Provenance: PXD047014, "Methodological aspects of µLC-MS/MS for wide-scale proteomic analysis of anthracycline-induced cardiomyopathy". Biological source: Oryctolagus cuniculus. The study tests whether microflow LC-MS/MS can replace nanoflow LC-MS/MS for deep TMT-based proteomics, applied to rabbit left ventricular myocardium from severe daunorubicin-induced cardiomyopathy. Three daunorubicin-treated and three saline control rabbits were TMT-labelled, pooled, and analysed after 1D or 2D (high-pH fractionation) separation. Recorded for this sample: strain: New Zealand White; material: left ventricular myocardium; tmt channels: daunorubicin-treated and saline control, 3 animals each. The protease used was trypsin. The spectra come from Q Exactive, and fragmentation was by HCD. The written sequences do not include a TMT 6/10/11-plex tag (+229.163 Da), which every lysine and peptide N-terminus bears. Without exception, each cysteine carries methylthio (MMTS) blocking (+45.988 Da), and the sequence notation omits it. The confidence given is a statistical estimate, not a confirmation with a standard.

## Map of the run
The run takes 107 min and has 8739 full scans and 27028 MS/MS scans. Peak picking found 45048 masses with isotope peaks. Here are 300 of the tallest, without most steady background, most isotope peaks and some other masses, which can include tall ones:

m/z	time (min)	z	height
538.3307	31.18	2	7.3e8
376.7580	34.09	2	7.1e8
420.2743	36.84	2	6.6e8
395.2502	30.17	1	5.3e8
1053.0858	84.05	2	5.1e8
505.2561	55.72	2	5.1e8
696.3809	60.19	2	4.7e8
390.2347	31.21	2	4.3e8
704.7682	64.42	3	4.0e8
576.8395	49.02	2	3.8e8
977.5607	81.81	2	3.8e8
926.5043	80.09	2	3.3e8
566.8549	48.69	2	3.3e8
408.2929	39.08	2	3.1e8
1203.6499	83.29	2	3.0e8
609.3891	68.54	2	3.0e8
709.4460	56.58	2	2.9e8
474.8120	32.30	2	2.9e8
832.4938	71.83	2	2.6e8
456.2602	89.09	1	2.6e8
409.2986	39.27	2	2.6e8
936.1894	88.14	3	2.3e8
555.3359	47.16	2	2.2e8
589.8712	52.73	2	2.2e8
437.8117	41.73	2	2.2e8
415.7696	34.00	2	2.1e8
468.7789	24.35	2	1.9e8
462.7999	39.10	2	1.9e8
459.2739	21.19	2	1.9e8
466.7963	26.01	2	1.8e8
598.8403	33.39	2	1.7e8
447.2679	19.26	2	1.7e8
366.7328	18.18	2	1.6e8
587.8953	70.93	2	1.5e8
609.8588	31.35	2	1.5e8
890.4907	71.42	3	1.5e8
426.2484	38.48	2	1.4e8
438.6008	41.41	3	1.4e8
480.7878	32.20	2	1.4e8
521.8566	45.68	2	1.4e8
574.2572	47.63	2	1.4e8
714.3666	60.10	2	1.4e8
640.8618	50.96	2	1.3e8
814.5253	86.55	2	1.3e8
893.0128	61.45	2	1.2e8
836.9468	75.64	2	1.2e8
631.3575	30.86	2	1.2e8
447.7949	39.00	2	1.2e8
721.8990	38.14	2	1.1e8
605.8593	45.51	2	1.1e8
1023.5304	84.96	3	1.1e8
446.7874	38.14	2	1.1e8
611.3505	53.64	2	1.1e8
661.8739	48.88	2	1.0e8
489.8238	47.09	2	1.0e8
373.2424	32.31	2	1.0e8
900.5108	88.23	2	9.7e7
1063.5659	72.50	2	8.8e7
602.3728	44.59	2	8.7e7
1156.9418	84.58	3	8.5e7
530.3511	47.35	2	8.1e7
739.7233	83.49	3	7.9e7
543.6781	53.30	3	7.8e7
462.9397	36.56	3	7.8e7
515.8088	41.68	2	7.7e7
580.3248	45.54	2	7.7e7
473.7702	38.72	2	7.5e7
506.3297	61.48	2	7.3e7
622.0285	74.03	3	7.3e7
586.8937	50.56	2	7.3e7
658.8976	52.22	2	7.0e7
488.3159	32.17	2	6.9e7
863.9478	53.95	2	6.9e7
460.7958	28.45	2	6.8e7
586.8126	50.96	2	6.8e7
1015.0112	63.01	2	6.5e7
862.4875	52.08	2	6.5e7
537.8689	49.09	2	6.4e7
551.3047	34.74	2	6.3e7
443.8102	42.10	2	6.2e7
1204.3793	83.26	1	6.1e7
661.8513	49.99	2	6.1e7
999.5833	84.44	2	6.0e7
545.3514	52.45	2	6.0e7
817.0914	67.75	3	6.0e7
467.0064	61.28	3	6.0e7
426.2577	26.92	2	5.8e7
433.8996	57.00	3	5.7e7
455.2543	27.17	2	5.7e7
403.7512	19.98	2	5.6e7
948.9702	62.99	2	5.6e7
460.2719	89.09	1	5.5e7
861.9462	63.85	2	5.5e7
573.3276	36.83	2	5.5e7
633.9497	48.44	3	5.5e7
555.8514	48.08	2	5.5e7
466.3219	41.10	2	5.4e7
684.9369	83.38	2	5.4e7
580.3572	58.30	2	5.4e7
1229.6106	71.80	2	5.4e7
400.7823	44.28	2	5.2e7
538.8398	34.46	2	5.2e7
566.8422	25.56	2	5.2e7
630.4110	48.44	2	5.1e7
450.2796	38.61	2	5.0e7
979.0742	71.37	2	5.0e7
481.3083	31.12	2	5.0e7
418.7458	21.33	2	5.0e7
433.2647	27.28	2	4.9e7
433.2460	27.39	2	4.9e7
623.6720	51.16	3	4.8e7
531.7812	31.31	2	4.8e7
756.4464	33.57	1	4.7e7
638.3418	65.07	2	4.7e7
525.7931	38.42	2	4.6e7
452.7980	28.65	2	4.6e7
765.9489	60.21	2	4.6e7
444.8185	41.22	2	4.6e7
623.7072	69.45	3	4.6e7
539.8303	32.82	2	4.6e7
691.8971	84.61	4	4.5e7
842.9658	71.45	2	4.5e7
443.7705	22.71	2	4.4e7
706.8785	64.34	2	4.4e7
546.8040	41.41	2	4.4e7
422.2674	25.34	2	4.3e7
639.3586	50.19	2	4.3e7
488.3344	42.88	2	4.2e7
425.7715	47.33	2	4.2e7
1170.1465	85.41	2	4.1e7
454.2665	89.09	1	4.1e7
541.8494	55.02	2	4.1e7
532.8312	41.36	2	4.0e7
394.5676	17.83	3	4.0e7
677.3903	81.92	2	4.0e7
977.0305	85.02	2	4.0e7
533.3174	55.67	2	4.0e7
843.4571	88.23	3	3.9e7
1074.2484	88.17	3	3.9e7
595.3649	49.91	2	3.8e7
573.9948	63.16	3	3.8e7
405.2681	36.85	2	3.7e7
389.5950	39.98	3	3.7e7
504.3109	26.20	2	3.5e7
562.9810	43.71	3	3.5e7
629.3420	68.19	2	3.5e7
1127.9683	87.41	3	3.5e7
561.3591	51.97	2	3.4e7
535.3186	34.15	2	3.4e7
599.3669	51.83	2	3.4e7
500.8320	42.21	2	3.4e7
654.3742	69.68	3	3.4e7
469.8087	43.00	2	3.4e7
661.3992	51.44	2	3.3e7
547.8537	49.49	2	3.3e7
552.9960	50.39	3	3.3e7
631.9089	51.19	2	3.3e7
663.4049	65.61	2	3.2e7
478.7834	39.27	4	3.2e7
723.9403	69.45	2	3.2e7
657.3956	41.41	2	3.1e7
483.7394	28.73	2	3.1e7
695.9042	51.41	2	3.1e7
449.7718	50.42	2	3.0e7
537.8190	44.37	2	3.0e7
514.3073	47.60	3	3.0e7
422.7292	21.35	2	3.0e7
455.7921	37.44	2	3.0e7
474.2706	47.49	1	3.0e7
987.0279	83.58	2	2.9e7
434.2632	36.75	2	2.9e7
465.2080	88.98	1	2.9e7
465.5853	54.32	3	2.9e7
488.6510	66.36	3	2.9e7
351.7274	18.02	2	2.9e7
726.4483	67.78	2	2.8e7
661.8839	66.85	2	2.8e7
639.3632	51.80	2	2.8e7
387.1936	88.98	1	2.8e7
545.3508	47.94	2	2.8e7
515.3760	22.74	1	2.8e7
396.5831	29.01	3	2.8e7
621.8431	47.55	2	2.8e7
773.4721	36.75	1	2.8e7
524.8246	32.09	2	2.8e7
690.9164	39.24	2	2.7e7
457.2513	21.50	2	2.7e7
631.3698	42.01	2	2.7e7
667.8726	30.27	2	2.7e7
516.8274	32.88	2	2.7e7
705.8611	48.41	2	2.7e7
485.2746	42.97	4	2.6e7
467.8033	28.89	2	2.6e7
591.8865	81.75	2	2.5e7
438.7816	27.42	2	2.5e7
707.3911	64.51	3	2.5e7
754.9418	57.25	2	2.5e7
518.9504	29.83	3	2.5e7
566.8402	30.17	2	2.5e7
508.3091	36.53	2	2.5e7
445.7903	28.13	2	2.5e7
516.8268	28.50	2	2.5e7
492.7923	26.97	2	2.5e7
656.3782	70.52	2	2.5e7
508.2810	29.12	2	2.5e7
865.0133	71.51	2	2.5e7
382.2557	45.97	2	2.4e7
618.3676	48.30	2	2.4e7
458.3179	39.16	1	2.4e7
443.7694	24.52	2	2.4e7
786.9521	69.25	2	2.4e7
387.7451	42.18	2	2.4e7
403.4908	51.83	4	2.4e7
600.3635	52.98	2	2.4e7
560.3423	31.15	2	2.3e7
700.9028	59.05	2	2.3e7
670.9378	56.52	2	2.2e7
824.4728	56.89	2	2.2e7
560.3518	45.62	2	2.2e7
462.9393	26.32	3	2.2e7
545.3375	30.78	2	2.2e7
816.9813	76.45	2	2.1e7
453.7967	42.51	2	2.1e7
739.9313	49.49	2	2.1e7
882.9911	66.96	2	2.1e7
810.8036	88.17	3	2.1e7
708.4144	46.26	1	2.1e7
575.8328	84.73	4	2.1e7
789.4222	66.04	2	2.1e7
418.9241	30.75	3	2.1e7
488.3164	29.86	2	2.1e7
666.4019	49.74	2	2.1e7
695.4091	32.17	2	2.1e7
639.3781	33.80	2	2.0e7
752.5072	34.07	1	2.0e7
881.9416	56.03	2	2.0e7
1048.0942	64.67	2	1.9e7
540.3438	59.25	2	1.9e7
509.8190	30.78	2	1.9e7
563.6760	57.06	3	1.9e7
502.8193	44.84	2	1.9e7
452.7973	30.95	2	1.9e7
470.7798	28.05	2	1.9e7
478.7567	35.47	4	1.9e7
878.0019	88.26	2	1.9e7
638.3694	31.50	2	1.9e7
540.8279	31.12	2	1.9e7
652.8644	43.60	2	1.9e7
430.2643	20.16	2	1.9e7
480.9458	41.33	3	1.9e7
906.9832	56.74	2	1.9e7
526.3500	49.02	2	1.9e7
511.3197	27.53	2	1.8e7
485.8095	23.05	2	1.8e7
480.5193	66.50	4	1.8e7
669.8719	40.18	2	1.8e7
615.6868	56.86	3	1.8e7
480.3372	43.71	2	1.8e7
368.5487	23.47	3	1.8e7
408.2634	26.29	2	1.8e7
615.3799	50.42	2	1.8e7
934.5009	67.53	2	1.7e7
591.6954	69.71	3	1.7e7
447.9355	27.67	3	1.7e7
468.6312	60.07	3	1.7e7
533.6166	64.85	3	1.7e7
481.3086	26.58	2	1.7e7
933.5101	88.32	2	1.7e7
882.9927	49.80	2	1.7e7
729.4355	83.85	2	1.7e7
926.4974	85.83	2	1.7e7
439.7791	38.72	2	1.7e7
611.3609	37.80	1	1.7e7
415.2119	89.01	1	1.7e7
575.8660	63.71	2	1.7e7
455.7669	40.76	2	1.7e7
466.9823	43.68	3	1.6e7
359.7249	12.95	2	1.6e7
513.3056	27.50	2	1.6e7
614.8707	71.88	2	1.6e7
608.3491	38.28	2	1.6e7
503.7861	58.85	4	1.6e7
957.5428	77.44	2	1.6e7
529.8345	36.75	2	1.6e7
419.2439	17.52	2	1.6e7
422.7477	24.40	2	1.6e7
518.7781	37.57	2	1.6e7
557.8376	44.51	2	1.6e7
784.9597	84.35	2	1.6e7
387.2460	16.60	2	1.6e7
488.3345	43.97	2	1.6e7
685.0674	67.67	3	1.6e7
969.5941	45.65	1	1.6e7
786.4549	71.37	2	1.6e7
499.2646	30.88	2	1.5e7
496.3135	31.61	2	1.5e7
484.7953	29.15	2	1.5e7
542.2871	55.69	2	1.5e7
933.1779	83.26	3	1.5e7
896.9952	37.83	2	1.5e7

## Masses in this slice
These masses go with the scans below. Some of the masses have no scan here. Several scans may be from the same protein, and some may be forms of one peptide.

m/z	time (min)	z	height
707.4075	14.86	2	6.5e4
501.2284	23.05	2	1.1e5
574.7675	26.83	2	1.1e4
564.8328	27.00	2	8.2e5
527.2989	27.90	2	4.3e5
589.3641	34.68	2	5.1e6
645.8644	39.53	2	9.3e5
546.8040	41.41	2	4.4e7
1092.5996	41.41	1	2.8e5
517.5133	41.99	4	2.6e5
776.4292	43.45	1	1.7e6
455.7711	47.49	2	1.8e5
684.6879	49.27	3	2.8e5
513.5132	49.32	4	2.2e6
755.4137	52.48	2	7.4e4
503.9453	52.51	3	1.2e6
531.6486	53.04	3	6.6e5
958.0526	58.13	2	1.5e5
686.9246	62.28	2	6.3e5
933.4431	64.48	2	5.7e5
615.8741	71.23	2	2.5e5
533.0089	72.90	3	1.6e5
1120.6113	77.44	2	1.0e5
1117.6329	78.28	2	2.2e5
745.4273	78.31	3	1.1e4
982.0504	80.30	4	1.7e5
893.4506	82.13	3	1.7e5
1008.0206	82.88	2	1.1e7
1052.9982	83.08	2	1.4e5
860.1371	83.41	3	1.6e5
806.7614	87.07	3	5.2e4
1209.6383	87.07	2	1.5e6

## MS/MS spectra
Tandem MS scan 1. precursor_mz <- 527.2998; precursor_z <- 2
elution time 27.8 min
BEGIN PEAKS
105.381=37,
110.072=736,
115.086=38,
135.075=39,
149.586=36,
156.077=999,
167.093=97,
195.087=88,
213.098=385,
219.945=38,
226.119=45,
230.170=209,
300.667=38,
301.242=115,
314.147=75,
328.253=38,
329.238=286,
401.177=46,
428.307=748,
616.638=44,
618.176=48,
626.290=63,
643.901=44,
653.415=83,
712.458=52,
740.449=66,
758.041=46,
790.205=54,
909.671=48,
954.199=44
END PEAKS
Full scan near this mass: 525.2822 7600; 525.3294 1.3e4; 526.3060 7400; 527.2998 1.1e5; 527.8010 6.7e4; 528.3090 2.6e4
Suggested sequence: VVPQSTGH
Certainty: very strong, 99%
Alternative assignments: none found
From: Dehydrogenase/reductase SDR family member 11 (DHRS11, A0A2Z6DUF7)
Ion assignments: 156.077 -> y1, 213.098 -> y2, 314.147 -> y3, 401.177 -> y4, 626.290 -> y6, 329.238 -> b1, 428.307 -> b2, 653.415 -> b4, 740.449 -> b5, 195.087 -> y2-18, 301.242 -> a1, 712.458 -> a5, 226.119 -> int(PQ), 110.072 -> Imm-H, 230.170 -> whole tag

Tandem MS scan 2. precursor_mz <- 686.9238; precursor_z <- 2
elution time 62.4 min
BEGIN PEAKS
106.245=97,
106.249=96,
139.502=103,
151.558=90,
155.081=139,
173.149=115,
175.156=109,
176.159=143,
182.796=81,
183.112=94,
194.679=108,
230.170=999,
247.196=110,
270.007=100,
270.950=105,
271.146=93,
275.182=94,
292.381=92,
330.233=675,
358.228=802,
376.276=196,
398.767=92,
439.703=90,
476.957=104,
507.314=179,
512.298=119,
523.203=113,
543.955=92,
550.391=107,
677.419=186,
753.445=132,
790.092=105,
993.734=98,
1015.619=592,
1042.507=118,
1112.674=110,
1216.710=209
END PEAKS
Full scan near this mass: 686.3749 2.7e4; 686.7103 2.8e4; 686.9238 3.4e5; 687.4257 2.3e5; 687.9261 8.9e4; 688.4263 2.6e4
Suggested sequence: QPGIAGLMK
Certainty: very strong, 99%
Alternative assignments: none found
From: Thymocyte nuclear protein 1 (THYN1, A0A5F9CU83)
Ion assignments: 376.276 -> y1, 507.314 -> y2, 677.419 -> y4, 1015.619 -> y8, 358.228 -> b1, 512.298 -> b3, 753.445 -> b6, 330.233 -> a1, 155.081 -> int(PG), 230.170 -> whole tag

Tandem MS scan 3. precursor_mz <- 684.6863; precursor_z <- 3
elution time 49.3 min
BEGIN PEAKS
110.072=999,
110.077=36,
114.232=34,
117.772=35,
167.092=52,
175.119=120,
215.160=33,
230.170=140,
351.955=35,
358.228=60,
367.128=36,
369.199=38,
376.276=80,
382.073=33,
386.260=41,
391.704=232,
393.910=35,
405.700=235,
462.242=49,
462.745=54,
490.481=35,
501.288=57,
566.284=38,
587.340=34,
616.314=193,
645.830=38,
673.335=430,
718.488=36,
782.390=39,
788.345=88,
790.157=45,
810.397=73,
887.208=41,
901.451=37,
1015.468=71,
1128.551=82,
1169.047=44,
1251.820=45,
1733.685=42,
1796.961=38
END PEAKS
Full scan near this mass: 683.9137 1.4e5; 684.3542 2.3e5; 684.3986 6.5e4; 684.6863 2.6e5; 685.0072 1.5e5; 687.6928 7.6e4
Suggested sequence: GVDDGHIININSMSGHR at M+1
Certainty: very strong, 99%
Alternative assignments: none found
From: Dehydrogenase/reductase SDR family member 11 (DHRS11, A0A2Z6DUF7)
Ion assignments: 175.119 -> y1, 369.199 -> y3, 788.345 -> y7, 1015.468 -> y9, 1128.551 -> y10, 386.260 -> b2, 501.288 -> b3, 616.314 -> b4, 673.335 -> b5, 810.397 -> b6, 405.700 -> b6^2, 462.242 -> b7^2, 110.072 -> Imm-H, 230.170 -> whole tag, 462.745 -> b7^2 isotope

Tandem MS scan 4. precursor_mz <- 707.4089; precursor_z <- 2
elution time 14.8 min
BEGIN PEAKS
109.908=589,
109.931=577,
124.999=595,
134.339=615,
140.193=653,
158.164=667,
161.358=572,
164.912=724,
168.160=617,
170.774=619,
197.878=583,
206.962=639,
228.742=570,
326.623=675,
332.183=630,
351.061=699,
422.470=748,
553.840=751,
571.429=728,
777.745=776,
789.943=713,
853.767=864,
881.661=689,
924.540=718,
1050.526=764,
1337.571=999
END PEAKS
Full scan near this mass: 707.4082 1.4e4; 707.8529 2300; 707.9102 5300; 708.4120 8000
Suggested sequence: no confident match

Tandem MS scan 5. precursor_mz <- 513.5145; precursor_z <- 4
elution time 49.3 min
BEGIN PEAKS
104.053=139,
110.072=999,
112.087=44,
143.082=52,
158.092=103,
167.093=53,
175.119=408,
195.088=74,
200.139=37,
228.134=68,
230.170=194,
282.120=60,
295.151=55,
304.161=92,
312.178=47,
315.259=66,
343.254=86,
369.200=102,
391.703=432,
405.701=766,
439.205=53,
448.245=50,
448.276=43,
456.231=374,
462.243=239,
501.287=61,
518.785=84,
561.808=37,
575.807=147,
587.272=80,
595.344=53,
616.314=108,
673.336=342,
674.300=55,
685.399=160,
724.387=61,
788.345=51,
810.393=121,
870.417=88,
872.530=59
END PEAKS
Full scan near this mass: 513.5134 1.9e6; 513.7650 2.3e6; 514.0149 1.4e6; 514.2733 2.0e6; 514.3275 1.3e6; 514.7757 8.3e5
Suggested sequence: GVDDGHIININSMSGHR
Certainty: very strong, 99%
Alternative assignments: none found
From: Dehydrogenase/reductase SDR family member 11 (DHRS11, A0A2Z6DUF7)
Ion assignments: 175.119 -> y1, 312.178 -> y2, 369.200 -> y3, 456.231 -> y4, 587.272 -> y5, 674.300 -> y6, 788.345 -> y7, 501.287 -> b3, 616.314 -> b4, 673.336 -> b5, 810.393 -> b6, 405.701 -> b6^2, 462.243 -> b7^2, 518.785 -> b8^2, 575.807 -> b9^2, 158.092 -> y1-17, 295.151 -> y2-17, 439.205 -> y4-17, 167.093 -> int(GH-28), 195.088 -> int(GH), 200.139 -> int(IN-28), 228.134 -> int(IN), 282.120 -> int(SGH), 104.053 -> Imm-M, 110.072 -> Imm-H, 112.087 -> Imm-R-17, 230.170 -> whole tag

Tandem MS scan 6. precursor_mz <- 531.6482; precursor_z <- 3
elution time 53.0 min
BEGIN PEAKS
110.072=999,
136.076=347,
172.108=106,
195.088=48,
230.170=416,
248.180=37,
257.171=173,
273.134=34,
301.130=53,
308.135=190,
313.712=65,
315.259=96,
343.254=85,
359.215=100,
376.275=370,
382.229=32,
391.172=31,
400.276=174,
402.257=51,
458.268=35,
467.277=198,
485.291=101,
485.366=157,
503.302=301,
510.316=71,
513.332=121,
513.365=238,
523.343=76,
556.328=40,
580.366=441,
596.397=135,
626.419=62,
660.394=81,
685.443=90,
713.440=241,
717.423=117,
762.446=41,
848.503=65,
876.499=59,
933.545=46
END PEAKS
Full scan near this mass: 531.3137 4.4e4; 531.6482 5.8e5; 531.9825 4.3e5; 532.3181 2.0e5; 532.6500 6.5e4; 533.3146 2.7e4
Suggested sequence: ATTPLYHGFK
Certainty: very strong, 99%
Alternative assignments: none found
From: Ubiquitin protein ligase E3 component n-recognin 4 (UBR4, G1SCY3)
Ion assignments: 376.275 -> y1, 523.343 -> y2, 580.366 -> y3, 717.423 -> y4, 359.215 -> y4^2, 402.257 -> b2, 503.302 -> b3, 713.440 -> b5, 876.499 -> b6, 485.291 -> b3-18, 685.443 -> a5, 848.503 -> a6, 195.088 -> int(HG), 273.134 -> int(YH-28), 301.130 -> int(YH), 110.072 -> Imm-H, 136.076 -> Imm-Y, 230.170 -> whole tag

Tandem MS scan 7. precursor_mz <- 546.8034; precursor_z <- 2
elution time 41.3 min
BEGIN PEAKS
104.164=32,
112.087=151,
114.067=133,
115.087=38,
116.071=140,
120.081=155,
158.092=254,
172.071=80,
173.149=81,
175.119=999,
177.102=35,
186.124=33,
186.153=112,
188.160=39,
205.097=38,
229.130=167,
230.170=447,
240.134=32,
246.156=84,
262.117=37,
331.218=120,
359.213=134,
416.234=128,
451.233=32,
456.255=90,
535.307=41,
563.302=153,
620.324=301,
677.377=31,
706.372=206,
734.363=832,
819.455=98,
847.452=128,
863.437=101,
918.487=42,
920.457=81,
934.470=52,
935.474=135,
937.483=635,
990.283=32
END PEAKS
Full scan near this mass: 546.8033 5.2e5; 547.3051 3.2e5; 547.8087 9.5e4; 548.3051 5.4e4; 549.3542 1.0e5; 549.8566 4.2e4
Suggested sequence: EGFGNIAR
Certainty: very strong, 99%
Alternative assignments: none found
From: Fibrinogen beta chain (FGB, G1T0W8)
Ion assignments: 175.119 -> y1, 246.156 -> y2, 677.377 -> y6, 359.213 -> b1, 416.234 -> b2, 563.302 -> b3, 620.324 -> b4, 734.363 -> b5, 847.452 -> b6, 918.487 -> b7, 158.092 -> y1-17, 229.130 -> y2-17, 456.255 -> y4-17, 331.218 -> a1, 535.307 -> a3, 706.372 -> a5, 819.455 -> a6, 172.071 -> int(GN), 177.102 -> int(GF-28), 205.097 -> int(GF), 262.117 -> int(GFG), 112.087 -> Imm-R-17, 120.081 -> Imm-F, 230.170 -> whole tag

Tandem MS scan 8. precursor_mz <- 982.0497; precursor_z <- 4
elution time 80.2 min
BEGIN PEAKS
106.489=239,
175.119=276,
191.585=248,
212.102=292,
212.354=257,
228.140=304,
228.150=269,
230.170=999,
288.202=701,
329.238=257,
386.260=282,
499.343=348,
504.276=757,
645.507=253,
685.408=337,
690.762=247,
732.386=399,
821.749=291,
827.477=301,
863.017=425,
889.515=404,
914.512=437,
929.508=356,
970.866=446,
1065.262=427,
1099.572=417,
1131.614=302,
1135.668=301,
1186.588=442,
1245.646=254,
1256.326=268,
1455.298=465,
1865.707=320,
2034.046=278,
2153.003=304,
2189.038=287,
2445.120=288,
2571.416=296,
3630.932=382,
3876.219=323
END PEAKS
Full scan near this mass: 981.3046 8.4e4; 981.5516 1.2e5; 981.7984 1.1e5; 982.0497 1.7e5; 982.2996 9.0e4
Suggested sequence: not identified

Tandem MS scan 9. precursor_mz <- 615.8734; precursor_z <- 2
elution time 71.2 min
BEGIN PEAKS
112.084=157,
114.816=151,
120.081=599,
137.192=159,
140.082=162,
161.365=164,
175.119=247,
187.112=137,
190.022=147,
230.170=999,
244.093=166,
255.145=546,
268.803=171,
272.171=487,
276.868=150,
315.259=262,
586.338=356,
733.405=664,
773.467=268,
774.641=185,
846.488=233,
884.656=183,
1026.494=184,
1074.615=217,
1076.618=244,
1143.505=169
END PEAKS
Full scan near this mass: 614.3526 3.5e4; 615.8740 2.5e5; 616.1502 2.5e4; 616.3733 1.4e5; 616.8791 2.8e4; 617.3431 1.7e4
Suggested sequence: IDQFIIPR
Certainty: strong, 90%
Alternative assignments: none found
From: Cytochrome P450 family 20 subfamily A member 1 (CYP20A1, A0A5F9CHM4)
Ion assignments: 175.119 -> y1, 272.171 -> y2, 773.467 -> y6, 586.338 -> b3, 733.405 -> b4, 846.488 -> b5, 255.145 -> y2-17, 315.259 -> a1, 244.093 -> int(DQ), 120.081 -> Imm-F, 230.170 -> whole tag

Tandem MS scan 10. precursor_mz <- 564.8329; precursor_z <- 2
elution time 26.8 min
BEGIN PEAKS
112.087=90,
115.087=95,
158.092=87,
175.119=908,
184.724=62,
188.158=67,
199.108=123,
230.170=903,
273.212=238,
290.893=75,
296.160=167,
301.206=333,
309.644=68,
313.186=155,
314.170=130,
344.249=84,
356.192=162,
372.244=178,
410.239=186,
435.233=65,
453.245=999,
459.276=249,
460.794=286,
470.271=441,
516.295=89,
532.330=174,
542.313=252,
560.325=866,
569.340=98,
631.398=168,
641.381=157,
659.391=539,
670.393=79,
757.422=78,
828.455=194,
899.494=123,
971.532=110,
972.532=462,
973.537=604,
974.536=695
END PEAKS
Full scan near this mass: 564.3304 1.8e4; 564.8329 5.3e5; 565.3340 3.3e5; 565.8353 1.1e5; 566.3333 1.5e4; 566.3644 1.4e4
Suggested sequence: AASTVPPTR
Certainty: very strong, 99%
Alternative assignments: none found
From: Xin actin binding repeat containing 1 (XIRP1, G1U037)
Ion assignments: 175.119 -> y1, 470.271 -> y4, 569.340 -> y5, 670.393 -> y6, 757.422 -> y7, 828.455 -> y8, 301.206 -> b1, 372.244 -> b2, 459.276 -> b3, 560.325 -> b4, 659.391 -> b5, 158.092 -> y1-17, 356.192 -> y3-17, 453.245 -> y4-17, 542.313 -> b4-18, 641.381 -> b5-18, 273.212 -> a1, 344.249 -> a2, 532.330 -> a4, 631.398 -> a5, 199.108 -> int(PT), 296.160 -> int(PPT), 112.087 -> Imm-R-17, 230.170 -> whole tag

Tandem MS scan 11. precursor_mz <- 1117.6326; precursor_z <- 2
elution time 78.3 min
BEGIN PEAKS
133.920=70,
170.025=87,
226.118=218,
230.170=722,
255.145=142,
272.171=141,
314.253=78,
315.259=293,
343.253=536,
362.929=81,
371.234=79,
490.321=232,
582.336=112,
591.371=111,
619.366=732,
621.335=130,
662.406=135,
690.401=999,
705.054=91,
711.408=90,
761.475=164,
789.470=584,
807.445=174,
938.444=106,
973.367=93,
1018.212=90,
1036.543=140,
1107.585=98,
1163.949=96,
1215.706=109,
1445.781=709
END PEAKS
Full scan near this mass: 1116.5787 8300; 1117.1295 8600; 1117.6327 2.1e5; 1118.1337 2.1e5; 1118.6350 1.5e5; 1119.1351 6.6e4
Suggested sequence: LFEAVPQLAGTAPQAPAAPR
Certainty: very strong, 99%
Alternative assignments: none found
From: Xin actin binding repeat containing 1 (XIRP1, G1U037)
Ion assignments: 272.171 -> y2, 582.336 -> y6, 807.445 -> y8, 1036.543 -> y11, 1107.585 -> y12, 1445.781 -> y15, 343.253 -> b1, 490.321 -> b2, 619.366 -> b3, 690.401 -> b4, 789.470 -> b5, 255.145 -> y2-17, 315.259 -> a1, 591.371 -> a3, 662.406 -> a4, 761.475 -> a5, 226.118 -> int(PQ), 230.170 -> whole tag

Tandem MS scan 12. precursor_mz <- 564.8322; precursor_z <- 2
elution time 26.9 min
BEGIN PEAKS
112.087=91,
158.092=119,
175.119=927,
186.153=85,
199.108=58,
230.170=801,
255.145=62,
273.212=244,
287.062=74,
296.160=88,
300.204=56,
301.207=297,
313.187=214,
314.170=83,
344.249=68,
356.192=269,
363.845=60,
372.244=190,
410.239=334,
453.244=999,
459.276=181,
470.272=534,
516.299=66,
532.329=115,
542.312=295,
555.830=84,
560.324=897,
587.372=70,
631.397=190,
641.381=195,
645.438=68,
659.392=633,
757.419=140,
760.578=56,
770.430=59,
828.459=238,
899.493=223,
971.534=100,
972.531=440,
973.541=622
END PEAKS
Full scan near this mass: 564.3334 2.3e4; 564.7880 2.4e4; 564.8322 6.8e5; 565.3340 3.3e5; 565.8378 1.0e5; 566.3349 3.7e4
Same precursor as scan 10 and at about the same time. Shared peaks include that scan's b2, b3, b4, b5, y1, y4, y7 and y8.
Suggested sequence: AASTVPPTR
Certainty: very strong, 99%
Alternative assignments: none found
From: Xin actin binding repeat containing 1 (XIRP1, G1U037)
Ion assignments: 175.119 -> y1, 470.272 -> y4, 757.419 -> y7, 828.459 -> y8, 301.207 -> b1, 372.244 -> b2, 459.276 -> b3, 560.324 -> b4, 659.392 -> b5, 158.092 -> y1-17, 356.192 -> y3-17, 453.244 -> y4-17, 542.312 -> b4-18, 641.381 -> b5-18, 273.212 -> a1, 344.249 -> a2, 532.329 -> a4, 631.397 -> a5, 555.830 -> parent-18^2, 199.108 -> int(PT), 296.160 -> int(PPT), 112.087 -> Imm-R-17, 230.170 -> whole tag

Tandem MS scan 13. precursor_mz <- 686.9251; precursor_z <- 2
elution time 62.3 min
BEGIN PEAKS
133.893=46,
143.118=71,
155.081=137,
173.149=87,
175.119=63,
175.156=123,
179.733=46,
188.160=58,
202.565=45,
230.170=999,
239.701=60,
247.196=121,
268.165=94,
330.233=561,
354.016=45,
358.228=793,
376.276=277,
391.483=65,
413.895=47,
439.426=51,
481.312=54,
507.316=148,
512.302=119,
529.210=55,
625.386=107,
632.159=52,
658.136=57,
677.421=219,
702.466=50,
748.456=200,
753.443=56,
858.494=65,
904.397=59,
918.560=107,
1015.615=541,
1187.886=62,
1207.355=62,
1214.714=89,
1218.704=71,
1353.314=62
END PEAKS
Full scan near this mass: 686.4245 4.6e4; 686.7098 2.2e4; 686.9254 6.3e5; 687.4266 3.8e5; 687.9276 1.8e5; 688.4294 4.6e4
Same precursor as scan 2 and at about the same time. Shared peaks include scan 2's b1, b3, b6, y1, y2, y4 and y8.
Suggested sequence: QPGIAGLMK
Certainty: very strong, 99%
Alternative assignments: none found
From: Thymocyte nuclear protein 1 (THYN1, A0A5F9CU83)
Ion assignments: 376.276 -> y1, 507.316 -> y2, 677.421 -> y4, 748.456 -> y5, 918.560 -> y7, 1015.615 -> y8, 358.228 -> b1, 512.302 -> b3, 625.386 -> b4, 753.443 -> b6, 330.233 -> a1, 155.081 -> int(PG), 268.165 -> int(PGI), 230.170 -> whole tag

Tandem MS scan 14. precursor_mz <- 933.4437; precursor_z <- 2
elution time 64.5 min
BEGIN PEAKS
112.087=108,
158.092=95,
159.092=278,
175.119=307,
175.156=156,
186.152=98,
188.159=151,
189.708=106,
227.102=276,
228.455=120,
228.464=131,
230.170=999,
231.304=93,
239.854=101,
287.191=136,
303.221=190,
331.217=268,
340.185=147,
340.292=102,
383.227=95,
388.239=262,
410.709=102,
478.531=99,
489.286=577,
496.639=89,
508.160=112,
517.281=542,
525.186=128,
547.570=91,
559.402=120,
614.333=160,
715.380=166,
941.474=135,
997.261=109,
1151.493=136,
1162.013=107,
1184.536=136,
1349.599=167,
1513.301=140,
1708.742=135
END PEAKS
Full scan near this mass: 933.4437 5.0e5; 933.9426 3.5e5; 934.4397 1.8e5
Suggested sequence: TGEPTPEITWSCGGR
Certainty: very strong, 99%
Alternative assignments: none found
From: Ig-like domain-containing protein (G1U9S3)
Ion assignments: 175.119 -> y1, 525.186 -> y5, 1151.493 -> y10, 1349.599 -> y12, 331.217 -> b1, 388.239 -> b2, 517.281 -> b3, 614.333 -> b4, 715.380 -> b5, 941.474 -> b7, 158.092 -> y1-17, 508.160 -> y5-17, 303.221 -> a1, 489.286 -> a3, 227.102 -> int(EP), 340.185 -> int(PEI), 112.087 -> Imm-R-17, 159.092 -> Imm-W, 230.170 -> whole tag

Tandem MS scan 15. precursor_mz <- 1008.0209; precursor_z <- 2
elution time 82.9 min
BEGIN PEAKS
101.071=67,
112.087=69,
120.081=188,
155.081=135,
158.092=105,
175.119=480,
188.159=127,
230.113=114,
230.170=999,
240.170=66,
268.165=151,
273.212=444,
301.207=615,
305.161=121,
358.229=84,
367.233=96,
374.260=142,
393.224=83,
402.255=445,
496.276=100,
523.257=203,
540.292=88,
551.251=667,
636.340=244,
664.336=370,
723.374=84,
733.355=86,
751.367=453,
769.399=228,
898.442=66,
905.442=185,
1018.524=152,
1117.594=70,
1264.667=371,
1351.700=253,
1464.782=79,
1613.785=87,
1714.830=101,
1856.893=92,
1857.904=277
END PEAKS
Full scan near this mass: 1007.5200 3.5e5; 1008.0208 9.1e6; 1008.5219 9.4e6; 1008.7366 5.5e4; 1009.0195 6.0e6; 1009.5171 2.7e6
Suggested sequence: ATCISPGLVETQFAFR
Certainty: very strong, 99%
Alternative assignments: none found
From: Dehydrogenase/reductase SDR family member 11 (DHRS11, A0A2Z6DUF7)
Ion assignments: 175.119 -> y1, 393.224 -> y3, 540.292 -> y4, 769.399 -> y6, 898.442 -> y7, 1264.667 -> y11, 1351.700 -> y12, 1464.782 -> y13, 1613.785 -> y14, 1714.830 -> y15, 301.207 -> b1, 402.255 -> b2, 551.251 -> b3, 664.336 -> b4, 751.367 -> b5, 905.442 -> b7, 1018.524 -> b8, 1117.594 -> b9, 158.092 -> y1-17, 305.161 -> y2-17, 733.355 -> b5-18, 273.212 -> a1, 374.260 -> a2, 523.257 -> a3, 636.340 -> a4, 723.374 -> a5, 155.081 -> int(PG), 230.113 -> int(TQ), 268.165 -> int(PGL), 367.233 -> int(PGLV), 496.276 -> int(PGLVE), 101.071 -> Imm-Q, 112.087 -> Imm-R-17, 120.081 -> Imm-F, 230.170 -> whole tag

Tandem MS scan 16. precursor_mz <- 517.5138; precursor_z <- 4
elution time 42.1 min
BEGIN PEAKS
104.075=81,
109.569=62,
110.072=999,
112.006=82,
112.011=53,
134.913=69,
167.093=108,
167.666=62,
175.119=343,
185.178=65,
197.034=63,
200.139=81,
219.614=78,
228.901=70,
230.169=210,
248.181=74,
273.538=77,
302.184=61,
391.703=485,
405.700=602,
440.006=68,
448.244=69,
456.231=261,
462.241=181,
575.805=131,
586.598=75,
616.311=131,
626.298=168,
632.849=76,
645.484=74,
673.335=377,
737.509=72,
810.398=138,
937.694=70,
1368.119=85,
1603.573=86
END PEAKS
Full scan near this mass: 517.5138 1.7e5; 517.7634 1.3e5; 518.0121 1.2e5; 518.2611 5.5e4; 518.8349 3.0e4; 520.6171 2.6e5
Against scan 5, the neutral mass is about 16.00 Da heavier. Recurring here: scan 5's b4, b5, b6, b6^2, b7^2, b9^2, y1 and y4.
Suggested sequence: GVDDGHIININSM(ox)SGHR
Certainty: strong, 90%
Alternative assignments: none found
From: Dehydrogenase/reductase SDR family member 11 (DHRS11, A0A2Z6DUF7)
Ion assignments: 175.119 -> y1, 456.231 -> y4, 616.311 -> b4, 673.335 -> b5, 810.398 -> b6, 405.700 -> b6^2, 462.241 -> b7^2, 575.805 -> b9^2, 219.614 -> y4-18^2, 626.298 -> y6-64, 110.072 -> Imm-H, 230.169 -> whole tag

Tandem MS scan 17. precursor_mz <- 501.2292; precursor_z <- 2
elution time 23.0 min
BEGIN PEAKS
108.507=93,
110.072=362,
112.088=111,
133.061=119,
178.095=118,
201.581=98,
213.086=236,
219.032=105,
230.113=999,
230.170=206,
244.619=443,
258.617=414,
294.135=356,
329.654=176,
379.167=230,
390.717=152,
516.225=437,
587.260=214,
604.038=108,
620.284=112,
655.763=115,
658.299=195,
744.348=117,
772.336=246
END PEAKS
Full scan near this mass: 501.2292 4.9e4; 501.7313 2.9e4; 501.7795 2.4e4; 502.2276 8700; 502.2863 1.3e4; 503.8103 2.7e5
Suggested sequence: CHAANPN
Certainty: very strong, 99%
Alternative assignments: none found
From: Fibrinogen beta chain (FGB, G1T0W8)
Ion assignments: 133.061 -> y1, 230.113 -> y2, 379.167 -> b1, 516.225 -> b2, 587.260 -> b3, 658.299 -> b4, 329.654 -> b4^2, 772.336 -> b5, 213.086 -> y2-17, 744.348 -> a5, 110.072 -> Imm-H, 230.170 -> whole tag

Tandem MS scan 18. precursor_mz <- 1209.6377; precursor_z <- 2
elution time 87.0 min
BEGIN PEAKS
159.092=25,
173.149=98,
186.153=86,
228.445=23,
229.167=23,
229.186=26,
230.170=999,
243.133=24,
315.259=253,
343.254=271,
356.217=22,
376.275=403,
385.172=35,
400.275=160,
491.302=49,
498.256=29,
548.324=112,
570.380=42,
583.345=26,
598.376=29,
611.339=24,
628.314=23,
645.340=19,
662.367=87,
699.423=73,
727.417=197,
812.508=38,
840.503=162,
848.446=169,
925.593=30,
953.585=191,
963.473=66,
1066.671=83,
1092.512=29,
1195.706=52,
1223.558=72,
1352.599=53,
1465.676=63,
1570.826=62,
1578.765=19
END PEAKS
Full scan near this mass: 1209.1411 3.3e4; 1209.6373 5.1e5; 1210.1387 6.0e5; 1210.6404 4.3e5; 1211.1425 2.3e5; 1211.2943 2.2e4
Suggested sequence: IGPTELLIEMEDWNGDK
Certainty: very strong, 99%
Alternative assignments: none found
From: Fibrinogen beta chain (FGB, G1T0W8)
Ion assignments: 376.275 -> y1, 491.302 -> y2, 548.324 -> y3, 662.367 -> y4, 848.446 -> y5, 963.473 -> y6, 1092.512 -> y7, 1223.558 -> y8, 1352.599 -> y9, 1465.676 -> y10, 1578.765 -> y11, 343.254 -> b1, 400.275 -> b2, 598.376 -> b4, 727.417 -> b5, 840.503 -> b6, 953.585 -> b7, 1066.671 -> b8, 1195.706 -> b9, 1570.826 -> b12, 645.340 -> y4-17, 315.259 -> a1, 570.380 -> a4, 699.423 -> a5, 812.508 -> a6, 925.593 -> a7, 243.133 -> int(EL), 356.217 -> int(ELL), 385.172 -> int(GPTE), 159.092 -> Imm-W, 230.170 -> whole tag

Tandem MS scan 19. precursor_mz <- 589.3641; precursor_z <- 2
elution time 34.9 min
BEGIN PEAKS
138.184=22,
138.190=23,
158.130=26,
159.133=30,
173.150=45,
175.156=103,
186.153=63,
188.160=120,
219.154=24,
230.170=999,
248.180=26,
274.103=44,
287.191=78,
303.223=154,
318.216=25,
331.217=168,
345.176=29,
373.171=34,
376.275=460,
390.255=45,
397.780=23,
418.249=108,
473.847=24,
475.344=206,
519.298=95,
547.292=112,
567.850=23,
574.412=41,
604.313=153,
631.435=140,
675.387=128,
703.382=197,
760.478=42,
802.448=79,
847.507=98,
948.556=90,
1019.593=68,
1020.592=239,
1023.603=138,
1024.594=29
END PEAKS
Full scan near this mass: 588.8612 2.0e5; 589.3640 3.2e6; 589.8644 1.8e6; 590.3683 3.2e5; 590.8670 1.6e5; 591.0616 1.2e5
Suggested sequence: TSEGVVK
Certainty: very strong, 99%
Alternative assignments: none found
From: Ig-like domain-containing protein (G1U9S3)
Ion assignments: 376.275 -> y1, 475.344 -> y2, 574.412 -> y3, 631.435 -> y4, 760.478 -> y5, 847.507 -> y6, 331.217 -> b1, 418.249 -> b2, 547.292 -> b3, 604.313 -> b4, 703.382 -> b5, 802.448 -> b6, 303.223 -> a1, 390.255 -> a2, 519.298 -> a3, 675.387 -> a5, 274.103 -> int(SEG), 373.171 -> int(SEGV), 230.170 -> whole tag

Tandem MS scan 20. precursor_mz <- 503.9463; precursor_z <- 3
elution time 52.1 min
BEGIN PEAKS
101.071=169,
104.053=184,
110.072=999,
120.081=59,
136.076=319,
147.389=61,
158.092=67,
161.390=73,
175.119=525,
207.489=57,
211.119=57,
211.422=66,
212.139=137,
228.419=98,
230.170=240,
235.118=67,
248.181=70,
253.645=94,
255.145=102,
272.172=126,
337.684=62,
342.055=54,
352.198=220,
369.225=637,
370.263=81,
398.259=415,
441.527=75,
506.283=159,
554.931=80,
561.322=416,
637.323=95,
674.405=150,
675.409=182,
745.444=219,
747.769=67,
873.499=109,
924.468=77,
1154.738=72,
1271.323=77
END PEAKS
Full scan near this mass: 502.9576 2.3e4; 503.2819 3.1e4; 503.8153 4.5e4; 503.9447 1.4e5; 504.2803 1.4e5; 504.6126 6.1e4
Suggested sequence: PAYLAQMHPPR
Certainty: very strong, 99%
Alternative assignments: none found
From: Xin actin binding repeat containing 1 (XIRP1, G1U037)
Ion assignments: 175.119 -> y1, 272.172 -> y2, 369.225 -> y3, 506.283 -> y4, 253.645 -> y4^2, 637.323 -> y5, 398.259 -> b2, 561.322 -> b3, 674.405 -> b4, 745.444 -> b5, 873.499 -> b6, 158.092 -> y1-17, 255.145 -> y2-17, 352.198 -> y3-17, 370.263 -> a2, 235.118 -> int(HP), 101.071 -> Imm-Q, 104.053 -> Imm-M, 110.072 -> Imm-H, 136.076 -> Imm-Y, 230.170 -> whole tag

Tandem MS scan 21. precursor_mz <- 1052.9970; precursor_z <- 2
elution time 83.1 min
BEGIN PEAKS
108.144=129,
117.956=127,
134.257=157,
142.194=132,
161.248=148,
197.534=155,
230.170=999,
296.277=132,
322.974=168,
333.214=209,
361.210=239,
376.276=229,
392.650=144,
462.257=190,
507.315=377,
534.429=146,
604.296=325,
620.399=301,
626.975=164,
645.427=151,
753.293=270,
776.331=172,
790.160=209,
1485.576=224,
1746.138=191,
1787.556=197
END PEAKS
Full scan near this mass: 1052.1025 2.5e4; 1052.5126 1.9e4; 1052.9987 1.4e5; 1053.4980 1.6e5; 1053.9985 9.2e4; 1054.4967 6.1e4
Suggested sequence: MENCPDELYDIMK
Certainty: very strong, 99%
Alternative assignments: none found
From: Tyrosine-protein kinase (LYN, G1SIY6)
Ion assignments: 376.276 -> y1, 507.315 -> y2, 620.399 -> y3, 361.210 -> b1, 604.296 -> b3, 753.293 -> b4, 1485.576 -> b10, 333.214 -> a1, 462.257 -> a2, 230.170 -> whole tag

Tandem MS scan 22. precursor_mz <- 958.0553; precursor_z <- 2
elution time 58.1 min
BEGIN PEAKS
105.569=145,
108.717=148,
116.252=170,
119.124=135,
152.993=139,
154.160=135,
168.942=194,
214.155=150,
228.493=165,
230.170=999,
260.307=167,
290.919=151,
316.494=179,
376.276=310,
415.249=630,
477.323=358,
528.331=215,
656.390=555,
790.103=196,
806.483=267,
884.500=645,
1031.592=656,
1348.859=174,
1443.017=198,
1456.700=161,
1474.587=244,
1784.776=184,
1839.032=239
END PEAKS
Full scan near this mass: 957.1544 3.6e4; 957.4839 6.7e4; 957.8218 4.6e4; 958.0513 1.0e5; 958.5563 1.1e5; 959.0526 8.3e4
Suggested sequence: GQIQLDPQTVETK
Certainty: strong, 90%
Alternative assignments: none found
From: Active breakpoint cluster region-related protein (ABR, G1SNE9)
Ion assignments: 376.276 -> y1, 477.323 -> y2, 806.483 -> y5, 1031.592 -> y7, 415.249 -> b2, 528.331 -> b3, 656.390 -> b4, 884.500 -> b6, 230.170 -> whole tag

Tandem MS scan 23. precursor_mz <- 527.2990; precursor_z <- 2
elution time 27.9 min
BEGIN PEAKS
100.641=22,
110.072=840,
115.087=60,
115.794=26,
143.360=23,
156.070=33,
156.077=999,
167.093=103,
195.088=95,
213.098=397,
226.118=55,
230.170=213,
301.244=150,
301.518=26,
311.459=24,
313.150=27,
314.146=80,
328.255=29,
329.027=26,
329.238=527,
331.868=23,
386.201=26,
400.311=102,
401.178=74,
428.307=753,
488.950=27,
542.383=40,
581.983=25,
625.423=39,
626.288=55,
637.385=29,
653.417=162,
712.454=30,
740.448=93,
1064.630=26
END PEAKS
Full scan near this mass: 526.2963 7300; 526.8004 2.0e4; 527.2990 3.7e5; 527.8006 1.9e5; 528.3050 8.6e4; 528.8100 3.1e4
Same precursor as scan 1 and at about the same time. The peaks in common include scan 1's b2, b4, b5, y1, y2, y3, y4 and y6.
Suggested sequence: VVPQSTGH
Certainty: very strong, 99%
Alternative assignments: none found
From: Dehydrogenase/reductase SDR family member 11 (DHRS11, A0A2Z6DUF7)
Ion assignments: 156.077 -> y1, 213.098 -> y2, 314.146 -> y3, 401.178 -> y4, 626.288 -> y6, 329.238 -> b1, 428.307 -> b2, 653.417 -> b4, 740.448 -> b5, 195.088 -> y2-18, 301.244 -> a1, 400.311 -> a2, 625.423 -> a4, 712.454 -> a5, 226.118 -> int(PQ), 313.150 -> int(PQS), 110.072 -> Imm-H, 230.170 -> whole tag

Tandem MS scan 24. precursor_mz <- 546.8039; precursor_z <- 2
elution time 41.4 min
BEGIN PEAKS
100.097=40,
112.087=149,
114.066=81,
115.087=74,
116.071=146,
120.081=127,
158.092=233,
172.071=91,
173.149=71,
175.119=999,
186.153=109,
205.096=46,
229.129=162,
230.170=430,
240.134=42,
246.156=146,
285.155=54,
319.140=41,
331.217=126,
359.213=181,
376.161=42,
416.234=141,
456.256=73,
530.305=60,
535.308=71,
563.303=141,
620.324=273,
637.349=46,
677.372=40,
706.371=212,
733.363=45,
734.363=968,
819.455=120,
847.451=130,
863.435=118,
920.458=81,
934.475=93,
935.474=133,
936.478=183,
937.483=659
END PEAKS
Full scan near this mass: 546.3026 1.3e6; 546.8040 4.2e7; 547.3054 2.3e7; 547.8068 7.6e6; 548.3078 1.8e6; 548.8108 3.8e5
Same precursor as scan 7 and at about the same time. Recurring here: scan 7's b2, b3, b4, b5, b6, y1, y2 and y6.
Suggested sequence: EGFGNIAR
Certainty: very strong, 99%
Alternative assignments: none found
From: Fibrinogen beta chain (FGB, G1T0W8)
Ion assignments: 175.119 -> y1, 246.156 -> y2, 530.305 -> y5, 677.372 -> y6, 359.213 -> b1, 416.234 -> b2, 563.303 -> b3, 620.324 -> b4, 734.363 -> b5, 847.451 -> b6, 158.092 -> y1-17, 229.129 -> y2-17, 456.256 -> y4-17, 331.217 -> a1, 535.308 -> a3, 706.371 -> a5, 819.455 -> a6, 172.071 -> int(GN), 205.096 -> int(GF), 285.155 -> int(GNI), 319.140 -> int(FGN), 376.161 -> int(GFGN), 112.087 -> Imm-R-17, 120.081 -> Imm-F, 230.170 -> whole tag

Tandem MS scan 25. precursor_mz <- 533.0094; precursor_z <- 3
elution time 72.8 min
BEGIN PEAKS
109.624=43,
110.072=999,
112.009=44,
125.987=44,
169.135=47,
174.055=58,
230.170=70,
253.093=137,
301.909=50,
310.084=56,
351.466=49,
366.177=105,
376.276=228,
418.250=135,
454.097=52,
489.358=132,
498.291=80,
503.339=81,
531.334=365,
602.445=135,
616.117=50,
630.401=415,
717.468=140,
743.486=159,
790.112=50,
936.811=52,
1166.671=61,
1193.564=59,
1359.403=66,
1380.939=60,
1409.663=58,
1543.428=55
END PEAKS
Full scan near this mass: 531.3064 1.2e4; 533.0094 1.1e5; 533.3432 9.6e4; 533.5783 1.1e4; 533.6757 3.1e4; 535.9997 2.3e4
Suggested sequence: STLVLHDLLK
Certainty: very strong, 99%
Alternative assignments: none found
From: Active breakpoint cluster region-related protein (ABR, G1SNE9)
Ion assignments: 376.276 -> y1, 489.358 -> y2, 602.445 -> y3, 717.468 -> y4, 418.250 -> b2, 531.334 -> b3, 630.401 -> b4, 743.486 -> b5, 498.291 -> b7^2, 503.339 -> a3, 253.093 -> int(HD), 366.177 -> int(LHD), 110.072 -> Imm-H, 230.170 -> whole tag

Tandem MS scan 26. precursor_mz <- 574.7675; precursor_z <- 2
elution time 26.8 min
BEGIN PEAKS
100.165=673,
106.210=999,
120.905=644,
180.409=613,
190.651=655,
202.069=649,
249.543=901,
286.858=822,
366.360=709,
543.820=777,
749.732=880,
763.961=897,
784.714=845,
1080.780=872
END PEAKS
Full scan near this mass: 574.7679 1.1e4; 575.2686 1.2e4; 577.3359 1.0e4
Suggested sequence: unknown

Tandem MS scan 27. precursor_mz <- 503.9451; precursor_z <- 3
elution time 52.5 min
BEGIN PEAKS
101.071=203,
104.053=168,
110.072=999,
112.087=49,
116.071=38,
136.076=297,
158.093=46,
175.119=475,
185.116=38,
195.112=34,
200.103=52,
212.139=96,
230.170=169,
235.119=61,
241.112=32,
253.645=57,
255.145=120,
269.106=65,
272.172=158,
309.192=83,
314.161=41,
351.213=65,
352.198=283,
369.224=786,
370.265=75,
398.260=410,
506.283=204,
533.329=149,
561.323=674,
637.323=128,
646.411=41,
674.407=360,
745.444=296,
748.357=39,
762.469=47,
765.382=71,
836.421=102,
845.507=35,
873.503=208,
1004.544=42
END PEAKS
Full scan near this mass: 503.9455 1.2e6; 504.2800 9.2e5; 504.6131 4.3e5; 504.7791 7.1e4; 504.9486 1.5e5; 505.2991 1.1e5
Same precursor as scan 20 and at about the same time. Recurring here: scan 20's b5, b6, y1, y2, y3, y4, y4^2 and y5.
Suggested sequence: PAYLAQMHPPR
Certainty: very strong, 99%
Alternative assignments: none found
From: Xin actin binding repeat containing 1 (XIRP1, G1U037)
Ion assignments: 175.119 -> y1, 272.172 -> y2, 369.224 -> y3, 185.116 -> y3^2, 506.283 -> y4, 253.645 -> y4^2, 637.323 -> y5, 765.382 -> y6, 836.421 -> y7, 398.260 -> b2, 561.323 -> b3, 674.407 -> b4, 745.444 -> b5, 873.503 -> b6, 1004.544 -> b7, 158.093 -> y1-17, 255.145 -> y2-17, 351.213 -> y3-18, 352.198 -> y3-17, 748.357 -> y6-17, 370.265 -> a2, 533.329 -> a3, 646.411 -> a4, 845.507 -> a6, 195.112 -> int(PP), 200.103 -> int(AQ), 235.119 -> int(HP), 241.112 -> int(MH-28), 269.106 -> int(MH), 101.071 -> Imm-Q, 104.053 -> Imm-M, 110.072 -> Imm-H, 112.087 -> Imm-R-17, 136.076 -> Imm-Y, 230.170 -> whole tag

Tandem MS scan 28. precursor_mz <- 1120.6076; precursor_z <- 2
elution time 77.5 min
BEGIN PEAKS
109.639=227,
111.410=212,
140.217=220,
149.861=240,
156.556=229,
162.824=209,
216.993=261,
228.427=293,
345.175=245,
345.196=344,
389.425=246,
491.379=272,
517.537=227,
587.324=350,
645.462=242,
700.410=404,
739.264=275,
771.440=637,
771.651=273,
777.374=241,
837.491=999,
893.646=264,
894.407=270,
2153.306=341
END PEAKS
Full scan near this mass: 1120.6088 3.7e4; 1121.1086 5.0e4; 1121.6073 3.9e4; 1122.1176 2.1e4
Suggested sequence: DLELAVPGTYDPNQPIIR
Certainty: strong, 90%
Alternative assignments: none found
From: Serine/threonine-protein kinase mTOR (MTOR, G1T4N5)
Ion assignments: 837.491 -> y7, 345.196 -> b1, 587.324 -> b3, 700.410 -> b4, 771.440 -> b5

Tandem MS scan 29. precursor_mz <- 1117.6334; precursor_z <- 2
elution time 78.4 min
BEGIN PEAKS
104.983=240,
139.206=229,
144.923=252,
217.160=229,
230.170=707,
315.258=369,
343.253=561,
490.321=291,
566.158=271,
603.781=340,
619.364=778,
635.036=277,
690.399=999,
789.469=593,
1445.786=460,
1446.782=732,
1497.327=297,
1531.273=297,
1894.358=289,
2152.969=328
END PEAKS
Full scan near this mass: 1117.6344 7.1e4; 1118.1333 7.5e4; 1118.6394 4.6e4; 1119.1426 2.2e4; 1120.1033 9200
The same precursor as scan 11 and at about the same time. The peaks in common include that scan's b1, b2, b3, b4, b5 and y15.
Suggested sequence: LFEAVPQLAGTAPQAPAAPR
Certainty: strong, 90%
Alternative assignments: none found
From: Xin actin binding repeat containing 1 (XIRP1, G1U037)
Ion assignments: 1445.786 -> y15, 343.253 -> b1, 490.321 -> b2, 619.364 -> b3, 690.399 -> b4, 789.469 -> b5, 315.258 -> a1, 230.170 -> whole tag, 1446.782 -> y15 isotope

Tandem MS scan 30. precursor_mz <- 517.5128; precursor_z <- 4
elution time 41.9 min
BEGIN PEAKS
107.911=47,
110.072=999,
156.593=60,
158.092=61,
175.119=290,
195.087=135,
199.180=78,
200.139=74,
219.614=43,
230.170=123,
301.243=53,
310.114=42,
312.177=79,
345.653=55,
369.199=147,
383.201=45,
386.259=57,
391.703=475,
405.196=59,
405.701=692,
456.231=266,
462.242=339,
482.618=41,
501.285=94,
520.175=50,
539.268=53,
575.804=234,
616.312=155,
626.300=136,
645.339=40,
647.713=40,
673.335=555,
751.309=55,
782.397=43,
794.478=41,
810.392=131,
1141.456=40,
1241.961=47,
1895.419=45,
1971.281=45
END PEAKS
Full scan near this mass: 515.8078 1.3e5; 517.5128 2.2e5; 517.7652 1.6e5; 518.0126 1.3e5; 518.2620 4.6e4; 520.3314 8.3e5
Same precursor as scan 16 and at about the same time. Shared peaks include that scan's b4, b5, b6, b6^2, b7^2, b9^2, y1 and y4.
Suggested sequence: GVDDGHIININSM(ox)SGHR
Certainty: very strong, 99%
Alternative assignments: none found
From: Dehydrogenase/reductase SDR family member 11 (DHRS11, A0A2Z6DUF7)
Ion assignments: 175.119 -> y1, 312.177 -> y2, 156.593 -> y2^2, 369.199 -> y3, 456.231 -> y4, 345.653 -> y6^2, 386.259 -> b2, 501.285 -> b3, 616.312 -> b4, 673.335 -> b5, 810.392 -> b6, 405.701 -> b6^2, 462.242 -> b7^2, 575.804 -> b9^2, 158.092 -> y1-17, 219.614 -> y4-18^2, 539.268 -> y5-64, 626.300 -> y6-64, 645.339 -> a5, 782.397 -> a6, 195.087 -> int(GH), 310.114 -> int(DGH), 110.072 -> Imm-H, 230.170 -> whole tag

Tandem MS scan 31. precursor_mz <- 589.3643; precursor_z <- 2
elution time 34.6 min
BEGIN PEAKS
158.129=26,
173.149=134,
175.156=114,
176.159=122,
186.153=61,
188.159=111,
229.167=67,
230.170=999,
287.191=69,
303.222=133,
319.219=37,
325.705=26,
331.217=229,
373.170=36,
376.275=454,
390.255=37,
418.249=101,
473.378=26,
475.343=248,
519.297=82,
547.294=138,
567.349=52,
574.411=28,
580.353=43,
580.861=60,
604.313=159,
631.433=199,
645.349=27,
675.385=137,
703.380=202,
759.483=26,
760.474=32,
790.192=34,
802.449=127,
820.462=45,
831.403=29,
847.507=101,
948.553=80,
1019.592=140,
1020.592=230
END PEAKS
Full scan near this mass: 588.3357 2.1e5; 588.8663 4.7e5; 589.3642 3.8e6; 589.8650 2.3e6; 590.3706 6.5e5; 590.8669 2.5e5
Same precursor as scan 19 and at about the same time. Shared peaks include that scan's b5, b6, y1, y2, y3, y4, y5 and y6.
Suggested sequence: TSEGVVK
Certainty: very strong, 99%
Alternative assignments: none found
From: Ig-like domain-containing protein (G1U9S3)
Ion assignments: 376.275 -> y1, 475.343 -> y2, 574.411 -> y3, 631.433 -> y4, 760.474 -> y5, 847.507 -> y6, 331.217 -> b1, 418.249 -> b2, 547.294 -> b3, 604.313 -> b4, 703.380 -> b5, 802.449 -> b6, 303.222 -> a1, 390.255 -> a2, 519.297 -> a3, 675.385 -> a5, 580.353 -> parent-18^2, 373.170 -> int(SEGV), 230.170 -> whole tag

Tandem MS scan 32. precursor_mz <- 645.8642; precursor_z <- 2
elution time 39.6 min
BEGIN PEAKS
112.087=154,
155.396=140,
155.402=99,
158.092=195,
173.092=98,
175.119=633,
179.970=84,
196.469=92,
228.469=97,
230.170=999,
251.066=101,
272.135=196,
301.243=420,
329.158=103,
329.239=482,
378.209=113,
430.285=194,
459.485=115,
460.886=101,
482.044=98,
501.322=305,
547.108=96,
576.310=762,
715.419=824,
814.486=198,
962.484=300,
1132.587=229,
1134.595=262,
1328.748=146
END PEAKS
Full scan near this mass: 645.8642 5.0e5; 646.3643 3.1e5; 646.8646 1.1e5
Suggested sequence: VTAVDVSTNR
Certainty: very strong, 99%
Alternative assignments: none found
From: Heat shock protein family A (Hsp70) member 12B (HSPA12B, G1T3X8)
Ion assignments: 175.119 -> y1, 576.310 -> y5, 962.484 -> y9, 329.239 -> b1, 430.285 -> b2, 501.322 -> b3, 715.419 -> b5, 814.486 -> b6, 158.092 -> y1-17, 272.135 -> y2-17, 301.243 -> a1, 173.092 -> int(TA), 112.087 -> Imm-R-17, 230.170 -> whole tag

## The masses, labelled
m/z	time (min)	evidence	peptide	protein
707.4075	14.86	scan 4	no label	-
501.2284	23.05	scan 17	CHAANPN	FGB
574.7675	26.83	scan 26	no label	-
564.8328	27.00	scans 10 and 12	AASTVPPTR	XIRP1
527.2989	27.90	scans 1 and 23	VVPQSTGH	DHRS11
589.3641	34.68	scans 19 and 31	TSEGVVK	Ig-like domain-containing protein (G1U9S3)
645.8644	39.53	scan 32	VTAVDVSTNR	HSPA12B
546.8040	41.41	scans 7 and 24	EGFGNIAR	FGB
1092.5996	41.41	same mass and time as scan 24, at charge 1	EGFGNIAR	FGB
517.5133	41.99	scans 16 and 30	GVDDGHIININSM(ox)SGHR	DHRS11
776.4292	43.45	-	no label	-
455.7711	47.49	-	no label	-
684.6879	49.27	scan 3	GVDDGHIININSMSGHR at M+1	DHRS11
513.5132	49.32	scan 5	GVDDGHIININSMSGHR	DHRS11
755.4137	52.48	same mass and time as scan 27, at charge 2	PAYLAQMHPPR	XIRP1
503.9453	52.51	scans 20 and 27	PAYLAQMHPPR	XIRP1
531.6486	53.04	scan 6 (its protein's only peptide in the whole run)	ATTPLYHGFK	UBR4 (rests on one peptide)
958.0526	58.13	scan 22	GQIQLDPQTVETK	ABR
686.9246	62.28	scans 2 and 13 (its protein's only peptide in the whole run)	QPGIAGLMK	THYN1 (rests on one peptide)
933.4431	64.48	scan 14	TGEPTPEITWSCGGR	Ig-like domain-containing protein (G1U9S3)
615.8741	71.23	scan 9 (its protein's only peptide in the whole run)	IDQFIIPR	CYP20A1 (rests on one peptide)
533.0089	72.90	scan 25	STLVLHDLLK	ABR
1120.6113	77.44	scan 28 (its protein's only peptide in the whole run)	DLELAVPGTYDPNQPIIR	MTOR (rests on one peptide)
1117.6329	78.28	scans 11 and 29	LFEAVPQLAGTAPQAPAAPR	XIRP1
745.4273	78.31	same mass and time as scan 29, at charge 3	LFEAVPQLAGTAPQAPAAPR	XIRP1
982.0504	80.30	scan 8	no label	-
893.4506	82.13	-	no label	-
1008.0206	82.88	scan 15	ATCISPGLVETQFAFR	DHRS11
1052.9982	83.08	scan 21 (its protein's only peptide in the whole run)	MENCPDELYDIMK	LYN (rests on one peptide)
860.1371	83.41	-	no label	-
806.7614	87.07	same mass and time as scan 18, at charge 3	IGPTELLIEMEDWNGDK	FGB
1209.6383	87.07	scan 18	IGPTELLIEMEDWNGDK	FGB

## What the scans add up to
- Scans 1, 3, 5, 15, 16, 23 and 30: 3 peptides of Dehydrogenase/reductase SDR family member 11 (DHRS11, A0A2Z6DUF7). These scans cover residues 140-164 and 193-208 of its 260 residues.
- Scans 7, 17, 18 and 24: 3 peptides of Fibrinogen beta chain (FGB, G1T0W8). These scans cover residues 302-309, 336-352 and 438-444 of its 492 residues.
- Scans 10, 11, 12, 20, 27 and 29: 3 peptides of Xin actin binding repeat containing 1 (XIRP1, G1U037). These scans cover residues 1192-1202, 1359-1378 and 1495-1503 of its 1691 residues.
- Scans 14, 19 and 31: 2 peptides of Ig-like domain-containing protein (G1U9S3). These scans cover residues 127-133 and 367-381 of its 438 residues.
- Scans 22 and 25: 2 peptides of Active breakpoint cluster region-related protein (ABR, G1SNE9). These scans cover residues 351-360 and 699-711 of its 964 residues.